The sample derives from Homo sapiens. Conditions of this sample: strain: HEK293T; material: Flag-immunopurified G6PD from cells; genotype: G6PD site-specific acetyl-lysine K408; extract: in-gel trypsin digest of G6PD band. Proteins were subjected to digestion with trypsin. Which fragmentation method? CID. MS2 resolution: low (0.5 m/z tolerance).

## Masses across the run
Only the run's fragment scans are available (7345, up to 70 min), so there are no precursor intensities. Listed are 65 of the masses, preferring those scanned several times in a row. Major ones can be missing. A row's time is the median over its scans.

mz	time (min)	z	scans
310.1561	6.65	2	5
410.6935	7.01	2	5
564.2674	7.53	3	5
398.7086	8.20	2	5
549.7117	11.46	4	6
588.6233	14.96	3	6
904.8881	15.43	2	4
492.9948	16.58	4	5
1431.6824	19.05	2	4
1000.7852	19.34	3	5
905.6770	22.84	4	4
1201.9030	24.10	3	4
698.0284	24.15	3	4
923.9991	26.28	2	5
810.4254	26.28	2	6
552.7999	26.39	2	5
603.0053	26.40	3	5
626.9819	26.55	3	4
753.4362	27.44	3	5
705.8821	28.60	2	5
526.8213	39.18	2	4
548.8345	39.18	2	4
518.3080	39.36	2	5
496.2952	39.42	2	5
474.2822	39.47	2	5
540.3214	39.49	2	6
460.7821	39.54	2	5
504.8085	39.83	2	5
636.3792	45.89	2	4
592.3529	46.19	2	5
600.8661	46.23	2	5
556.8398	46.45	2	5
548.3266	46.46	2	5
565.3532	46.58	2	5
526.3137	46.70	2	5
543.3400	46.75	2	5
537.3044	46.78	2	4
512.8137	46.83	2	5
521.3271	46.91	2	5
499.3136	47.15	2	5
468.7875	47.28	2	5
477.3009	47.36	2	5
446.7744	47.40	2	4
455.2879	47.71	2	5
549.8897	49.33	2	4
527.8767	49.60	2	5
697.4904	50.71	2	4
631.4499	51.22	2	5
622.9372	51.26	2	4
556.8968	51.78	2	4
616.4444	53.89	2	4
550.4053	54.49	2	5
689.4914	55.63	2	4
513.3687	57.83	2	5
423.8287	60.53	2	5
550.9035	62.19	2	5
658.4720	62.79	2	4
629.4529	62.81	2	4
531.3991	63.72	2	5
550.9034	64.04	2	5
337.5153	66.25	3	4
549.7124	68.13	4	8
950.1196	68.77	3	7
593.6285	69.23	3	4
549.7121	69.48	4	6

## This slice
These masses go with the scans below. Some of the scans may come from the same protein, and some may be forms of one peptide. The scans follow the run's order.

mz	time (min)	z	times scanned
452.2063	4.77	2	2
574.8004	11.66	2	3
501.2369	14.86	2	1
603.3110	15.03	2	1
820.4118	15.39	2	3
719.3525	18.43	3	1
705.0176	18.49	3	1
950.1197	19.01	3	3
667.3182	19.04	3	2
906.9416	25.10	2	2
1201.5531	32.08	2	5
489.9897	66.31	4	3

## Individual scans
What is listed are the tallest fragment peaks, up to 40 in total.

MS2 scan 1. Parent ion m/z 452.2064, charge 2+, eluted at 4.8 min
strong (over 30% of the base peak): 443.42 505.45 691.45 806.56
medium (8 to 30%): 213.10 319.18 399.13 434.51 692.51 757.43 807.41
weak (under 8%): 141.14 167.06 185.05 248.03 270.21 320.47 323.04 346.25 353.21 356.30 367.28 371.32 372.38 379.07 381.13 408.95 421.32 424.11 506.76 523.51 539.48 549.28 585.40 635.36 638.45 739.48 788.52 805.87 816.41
Possible sequences:
  PDGEGEATK (very strong, 99%)
Protein: Glucose-6-phosphate 1-dehydrogenase (G6PD, P11413)
Annotated peaks:
mz,ion
185.05,a2
213.10,b2
270.21,b3
319.18,y3
346.25,y7²⁺
381.13,b4-H2O
399.13,b4
443.42,prec-H2O²⁺
505.45,y5
585.40,b6
638.45,b7-H2O
691.45,y7
692.51,y7 iso1
739.48,b8-H2O
757.43,b8
788.52,y8-H2O
806.56,y8
807.41,y8 iso1

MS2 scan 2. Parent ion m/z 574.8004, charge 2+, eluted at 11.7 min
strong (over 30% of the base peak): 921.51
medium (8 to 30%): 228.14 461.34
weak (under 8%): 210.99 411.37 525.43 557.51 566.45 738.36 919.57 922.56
Possible sequences:
  VQPNEAVYTK (strong, 90%)
Protein: Glucose-6-phosphate 1-dehydrogenase (G6PD, P11413)
Annotated peaks:
mz,ion
210.99,b2-NH3
228.14,b2
461.34,y8²⁺
738.36,b7
921.51,y8
922.56,y8 iso1

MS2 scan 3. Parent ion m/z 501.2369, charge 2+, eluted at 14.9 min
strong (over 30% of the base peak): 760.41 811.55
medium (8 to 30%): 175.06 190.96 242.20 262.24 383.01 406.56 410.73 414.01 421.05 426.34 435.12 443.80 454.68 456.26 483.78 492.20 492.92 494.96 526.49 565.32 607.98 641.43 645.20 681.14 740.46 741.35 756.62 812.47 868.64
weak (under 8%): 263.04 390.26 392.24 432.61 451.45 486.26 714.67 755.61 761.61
Possible sequences:
  LQFHDVAGD (very strong, 99%)
Protein: Glucose-6-phosphate 1-dehydrogenase (G6PD, P11413)
Annotated peaks:
mz,ion
242.20,b2
262.24,y3
492.20,prec-H2O²⁺
526.49,b4
641.43,b5
740.46,b6
760.41,y7
811.55,b7
812.47,b7 iso1
868.64,b8

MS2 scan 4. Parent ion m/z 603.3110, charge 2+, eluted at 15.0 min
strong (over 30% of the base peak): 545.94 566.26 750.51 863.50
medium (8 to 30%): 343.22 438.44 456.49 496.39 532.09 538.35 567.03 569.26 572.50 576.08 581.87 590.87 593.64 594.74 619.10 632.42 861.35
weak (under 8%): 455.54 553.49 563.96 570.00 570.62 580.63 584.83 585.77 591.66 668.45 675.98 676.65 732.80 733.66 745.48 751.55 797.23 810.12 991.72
Possible sequences:
  N[Deamidated]VKLPDAYER (very strong, 98%)
Protein: Glucose-6-phosphate 1-dehydrogenase (G6PD, P11413)
Annotated peaks:
mz,ion
343.22,b3
438.44,b4-H2O
456.49,b4
496.39,y8²⁺
538.35,y4
545.94,y9²⁺
553.49,b5
668.45,b6
750.51,y6
751.55,y6 iso1
863.50,y7
991.72,y8

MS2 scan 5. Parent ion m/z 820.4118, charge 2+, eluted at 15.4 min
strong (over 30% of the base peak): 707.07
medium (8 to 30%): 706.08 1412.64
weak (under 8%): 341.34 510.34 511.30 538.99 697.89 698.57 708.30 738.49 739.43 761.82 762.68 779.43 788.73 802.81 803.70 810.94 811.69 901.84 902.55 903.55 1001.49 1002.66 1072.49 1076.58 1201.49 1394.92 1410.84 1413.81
Relative to scan 2, this peptide measures about 491.22 Da heavier. Shared peaks include scan 2's b7. Moved by the same mass, divided by the ion's charge: scan 2's y8 to 1412.64 (y12 here), y8²⁺ to 707.07 (y12²⁺ here).
Possible sequences:
  VQPNEAVYTKMMTK (very strong, 99%)
Protein: Glucose-6-phosphate 1-dehydrogenase (G6PD, P11413)
Annotated peaks:
mz,ion
510.34,y4
697.89,y12-H2O²⁺
707.07,y12²⁺
738.49,b7
739.43,y6
811.69,prec-H2O²⁺
902.55,y7
903.55,y7 iso1
1001.49,y8
1072.49,y9
1412.64,y12
1413.81,y12 iso1

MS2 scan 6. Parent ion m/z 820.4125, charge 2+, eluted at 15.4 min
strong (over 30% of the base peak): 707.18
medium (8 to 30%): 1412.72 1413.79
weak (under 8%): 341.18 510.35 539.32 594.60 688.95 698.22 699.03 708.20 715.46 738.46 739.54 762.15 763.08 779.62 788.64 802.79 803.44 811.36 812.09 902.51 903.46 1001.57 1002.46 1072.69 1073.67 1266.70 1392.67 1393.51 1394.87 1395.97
Same precursor as scan 5 and at about the same time. The peaks in common include scan 5's b7, y4, y6, y7, y8, y9, y12 and y12²⁺.
Possible sequences:
  VQPNEAVYTKMMTK (very strong, 99%)
Protein: Glucose-6-phosphate 1-dehydrogenase (G6PD, P11413)
Annotated peaks:
mz,ion
510.35,y4
707.18,y12²⁺
738.46,b7
739.54,y6
762.15,y13-H2O²⁺
902.51,y7
903.46,y7 iso1
1001.57,y8
1072.69,y9
1073.67,y9 iso1
1412.72,y12
1413.79,y12 iso1

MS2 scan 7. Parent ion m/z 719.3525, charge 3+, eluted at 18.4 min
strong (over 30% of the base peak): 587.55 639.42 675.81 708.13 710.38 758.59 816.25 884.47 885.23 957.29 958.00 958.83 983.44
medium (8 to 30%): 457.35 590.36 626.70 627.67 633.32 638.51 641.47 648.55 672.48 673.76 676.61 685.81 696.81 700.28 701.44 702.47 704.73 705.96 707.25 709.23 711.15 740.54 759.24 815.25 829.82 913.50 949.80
Possible sequences:
  LQFHDVAGDIFHQQC[Carbamidomethyl]K[Carbamidomethyl]R (weak, 40%)
  LQFHDVAGDIFH[Carbamidomethyl]QQC[Carbamidomethyl]KR (very weak, 30%)
Same sequence; the site is what is uncertain.
Protein: Glucose-6-phosphate 1-dehydrogenase (G6PD, P11413), if the peptide is right
Annotated peaks, assuming the first:
mz,ion
457.35,y6²⁺
587.55,y8²⁺
639.42,y15³⁺
641.47,b5
673.76,y10²⁺
740.54,b6
758.59,y12²⁺
816.25,y13²⁺
884.47,y14²⁺
913.50,y6
958.00,y15²⁺
983.44,b9

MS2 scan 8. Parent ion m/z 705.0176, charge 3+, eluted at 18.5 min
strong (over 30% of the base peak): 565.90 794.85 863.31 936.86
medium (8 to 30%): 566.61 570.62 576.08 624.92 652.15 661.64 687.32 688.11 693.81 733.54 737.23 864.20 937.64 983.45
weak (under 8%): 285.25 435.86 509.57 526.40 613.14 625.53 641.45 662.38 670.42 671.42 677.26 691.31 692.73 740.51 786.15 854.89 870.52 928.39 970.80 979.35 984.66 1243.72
Compared with scan 3, the neutral mass is about 1111.57 Da heavier. Recurring here: scan 3's b4, b5 and b6.
Possible sequences:
  LQFHDVAGDIFHQQC[Carbamidomethyl]K[Methyl]R (moderate, 80%)
  LQFHDVAGDIFHQQC[Carbamidomethyl]KR[Methyl] (very weak, 5%)
Same sequence; the site is what is uncertain.
Protein: Glucose-6-phosphate 1-dehydrogenase (G6PD, P11413)
Annotated peaks, assuming the first:
mz,ion
435.86,y6²⁺
526.40,b4
565.90,y8²⁺
576.08,y14³⁺
624.92,y15³⁺
641.45,b5
652.15,y10²⁺
661.64,y16-H2O³⁺
687.32,y11²⁺
733.54,y5
737.23,y12²⁺
740.51,b6
794.85,y13²⁺
863.31,y14²⁺
870.52,y6
936.86,y15²⁺
983.45,b9
1243.72,b11

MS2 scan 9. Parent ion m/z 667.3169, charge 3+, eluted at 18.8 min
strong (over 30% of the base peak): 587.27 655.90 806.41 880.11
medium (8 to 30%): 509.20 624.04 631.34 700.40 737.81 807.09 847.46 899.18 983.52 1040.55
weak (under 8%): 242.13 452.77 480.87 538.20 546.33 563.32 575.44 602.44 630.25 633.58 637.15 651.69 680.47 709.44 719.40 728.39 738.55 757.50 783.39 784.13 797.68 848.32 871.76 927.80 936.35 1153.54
Possible sequences:
  LQFH[Carbamidomethyl]DVAGDIFHQQC[Carbamidomethyl]K (weak, 45%)
  LQFHD[Carbamidomethyl]VAGDIFHQQC[Carbamidomethyl]K (very weak, 25%)
Same sequence; the site is what is uncertain.
Protein: Glucose-6-phosphate 1-dehydrogenase (G6PD, P11413), if the peptide is right
Annotated peaks, assuming the first:
mz,ion
242.13,b2
480.87,y7²⁺
546.33,y4-NH3
563.32,y4
587.27,y14³⁺
602.44,y10²⁺
624.04,y15-H2O³⁺ or y15-NH3³⁺
680.47,b5-H2O
700.40,y5
709.44,y12²⁺
719.40,b12²⁺
783.39,b13²⁺
806.41,y13²⁺
847.46,y6
848.32,y6 iso1
880.11,y14²⁺
1040.55,b9
1153.54,b10

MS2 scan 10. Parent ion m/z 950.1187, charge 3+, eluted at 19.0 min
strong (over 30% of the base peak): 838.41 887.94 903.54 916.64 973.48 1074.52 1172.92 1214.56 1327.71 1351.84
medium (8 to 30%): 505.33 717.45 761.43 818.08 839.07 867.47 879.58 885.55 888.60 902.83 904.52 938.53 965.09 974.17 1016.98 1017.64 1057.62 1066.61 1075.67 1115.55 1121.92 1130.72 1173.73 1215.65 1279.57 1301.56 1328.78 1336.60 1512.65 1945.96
Possible sequences:
  C[Carbamidomethyl]ISEVQANNVVLGQYVGNPDGEGEATK (very strong, 99%)
Protein: Glucose-6-phosphate 1-dehydrogenase (G6PD, P11413)
Annotated peaks:
mz,ion
505.33,y5
717.45,b6
761.43,y15²⁺
818.08,y16²⁺
838.41,b15²⁺
867.47,y17²⁺
885.55,b8-NH3 or y9-H2O
887.94,b16²⁺
903.54,y9
904.52,y9 iso1
916.64,b17²⁺
973.48,b18²⁺
974.17,y19²⁺
1017.64,y10
1057.62,y21-H2O²⁺ or y11-NH3
1066.61,y21²⁺
1074.52,y11
1075.67,y11 iso1
1115.55,b10
1130.72,y22²⁺
1172.92,b22²⁺
1214.56,b11
1215.65,b11 iso1
1301.56,b25²⁺
1327.71,b12
1328.78,b12 iso1
1336.60,y13
1351.84,b26²⁺
1512.65,b14
1945.96,b18

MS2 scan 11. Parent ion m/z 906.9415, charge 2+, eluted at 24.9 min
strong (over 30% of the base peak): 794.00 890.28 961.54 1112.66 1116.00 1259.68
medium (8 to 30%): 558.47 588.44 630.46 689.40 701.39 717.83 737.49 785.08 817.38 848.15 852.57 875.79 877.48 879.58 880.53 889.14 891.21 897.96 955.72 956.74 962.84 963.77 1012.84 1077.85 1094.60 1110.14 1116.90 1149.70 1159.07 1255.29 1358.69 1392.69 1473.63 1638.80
Possible sequences:
  LILDVFC[Trioxidation]GSQMHFVR (strong, 90%)
Protein: Glucose-6-phosphate 1-dehydrogenase (G6PD, P11413)
Annotated peaks:
mz,ion
558.47,y4
630.46,y10²⁺
689.40,y5
701.39,b6
737.49,y12²⁺
785.08,y13-H2O²⁺
794.00,y13²⁺
817.38,y6
852.57,b7
897.96,prec-H2O²⁺
961.54,y8
1094.60,y9-H2O
1112.66,y9
1259.68,y10
1358.69,y11
1392.69,b12
1473.63,y12
1638.80,b14

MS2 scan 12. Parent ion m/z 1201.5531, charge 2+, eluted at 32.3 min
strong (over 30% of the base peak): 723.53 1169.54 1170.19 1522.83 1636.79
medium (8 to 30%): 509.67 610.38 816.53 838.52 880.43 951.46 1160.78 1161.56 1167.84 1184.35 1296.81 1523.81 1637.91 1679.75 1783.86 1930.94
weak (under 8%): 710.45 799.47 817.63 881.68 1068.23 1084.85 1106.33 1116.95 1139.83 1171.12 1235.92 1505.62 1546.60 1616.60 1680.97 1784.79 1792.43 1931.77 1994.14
Possible sequences:
  K[Acetyl]PGM[Oxidation]FFNPEESELDLTYGNR (strong, 85%)
  K[Acetyl]P[Oxidation]GMFFNPEESELDLTYGNR (very weak, 10%)
  [Acetyl]-KPGM[Oxidation]FFNPEESELDLTYGNR (very weak, 5%)
Same sequence; the site is what is uncertain.
Protein: Glucose-6-phosphate 1-dehydrogenase (G6PD, P11413)
Annotated peaks, assuming the first:
mz,ion
610.38,y5
723.53,y6
838.52,y7
880.43,b7
951.46,y8
1068.23,y18²⁺
1167.84,y10
1296.81,y11
1505.62,y13-NH3
1522.83,y13
1523.81,y13 iso1
1636.79,y14
1637.91,y14 iso1
1679.75,b14
1783.86,y15
1784.79,y15 iso1
1930.94,y16
1931.77,y16 iso1

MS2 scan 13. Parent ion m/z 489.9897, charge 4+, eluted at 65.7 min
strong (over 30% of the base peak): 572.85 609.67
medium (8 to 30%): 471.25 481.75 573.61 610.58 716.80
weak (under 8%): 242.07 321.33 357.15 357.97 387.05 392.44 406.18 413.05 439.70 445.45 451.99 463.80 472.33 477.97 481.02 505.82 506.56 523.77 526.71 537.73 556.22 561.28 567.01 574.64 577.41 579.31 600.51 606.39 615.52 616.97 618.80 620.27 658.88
Possible sequences: none found

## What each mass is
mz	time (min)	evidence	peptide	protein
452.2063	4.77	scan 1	PDGEGEATK	G6PD
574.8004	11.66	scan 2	VQPNEAVYTK	G6PD
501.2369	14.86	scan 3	LQFHDVAGD	G6PD
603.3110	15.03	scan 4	N[Deamidated]VKLPDAYER	G6PD
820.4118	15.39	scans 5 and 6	VQPNEAVYTKMMTK	G6PD
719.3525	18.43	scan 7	LQFHDVAGDIFHQQC[Carbamidomethyl]K[Carbamidomethyl]R (only a guess)	G6PD, if the peptide is right
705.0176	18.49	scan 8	LQFHDVAGDIFHQQC[Carbamidomethyl]K[Methyl]R (site uncertain)	G6PD
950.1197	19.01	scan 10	C[Carbamidomethyl]ISEVQANNVVLGQYVGNPDGEGEATK	G6PD
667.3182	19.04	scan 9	LQFH[Carbamidomethyl]DVAGDIFHQQC[Carbamidomethyl]K (only a guess)	G6PD, if the peptide is right
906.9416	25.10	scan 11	LILDVFC[Trioxidation]GSQMHFVR	G6PD
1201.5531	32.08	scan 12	K[Acetyl]PGM[Oxidation]FFNPEESELDLTYGNR (site uncertain)	G6PD
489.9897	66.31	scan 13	no label	-

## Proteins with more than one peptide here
- Scans 1, 2, 3, 4, 5, 6, 8, 10, 11 and 12: 9 peptides of Glucose-6-phosphate 1-dehydrogenase (G6PD, P11413). These scans cover residues 294-320, 371-387, 394-427 and 430-454 of its 515 residues. Scans 7 and 9 may belong here too.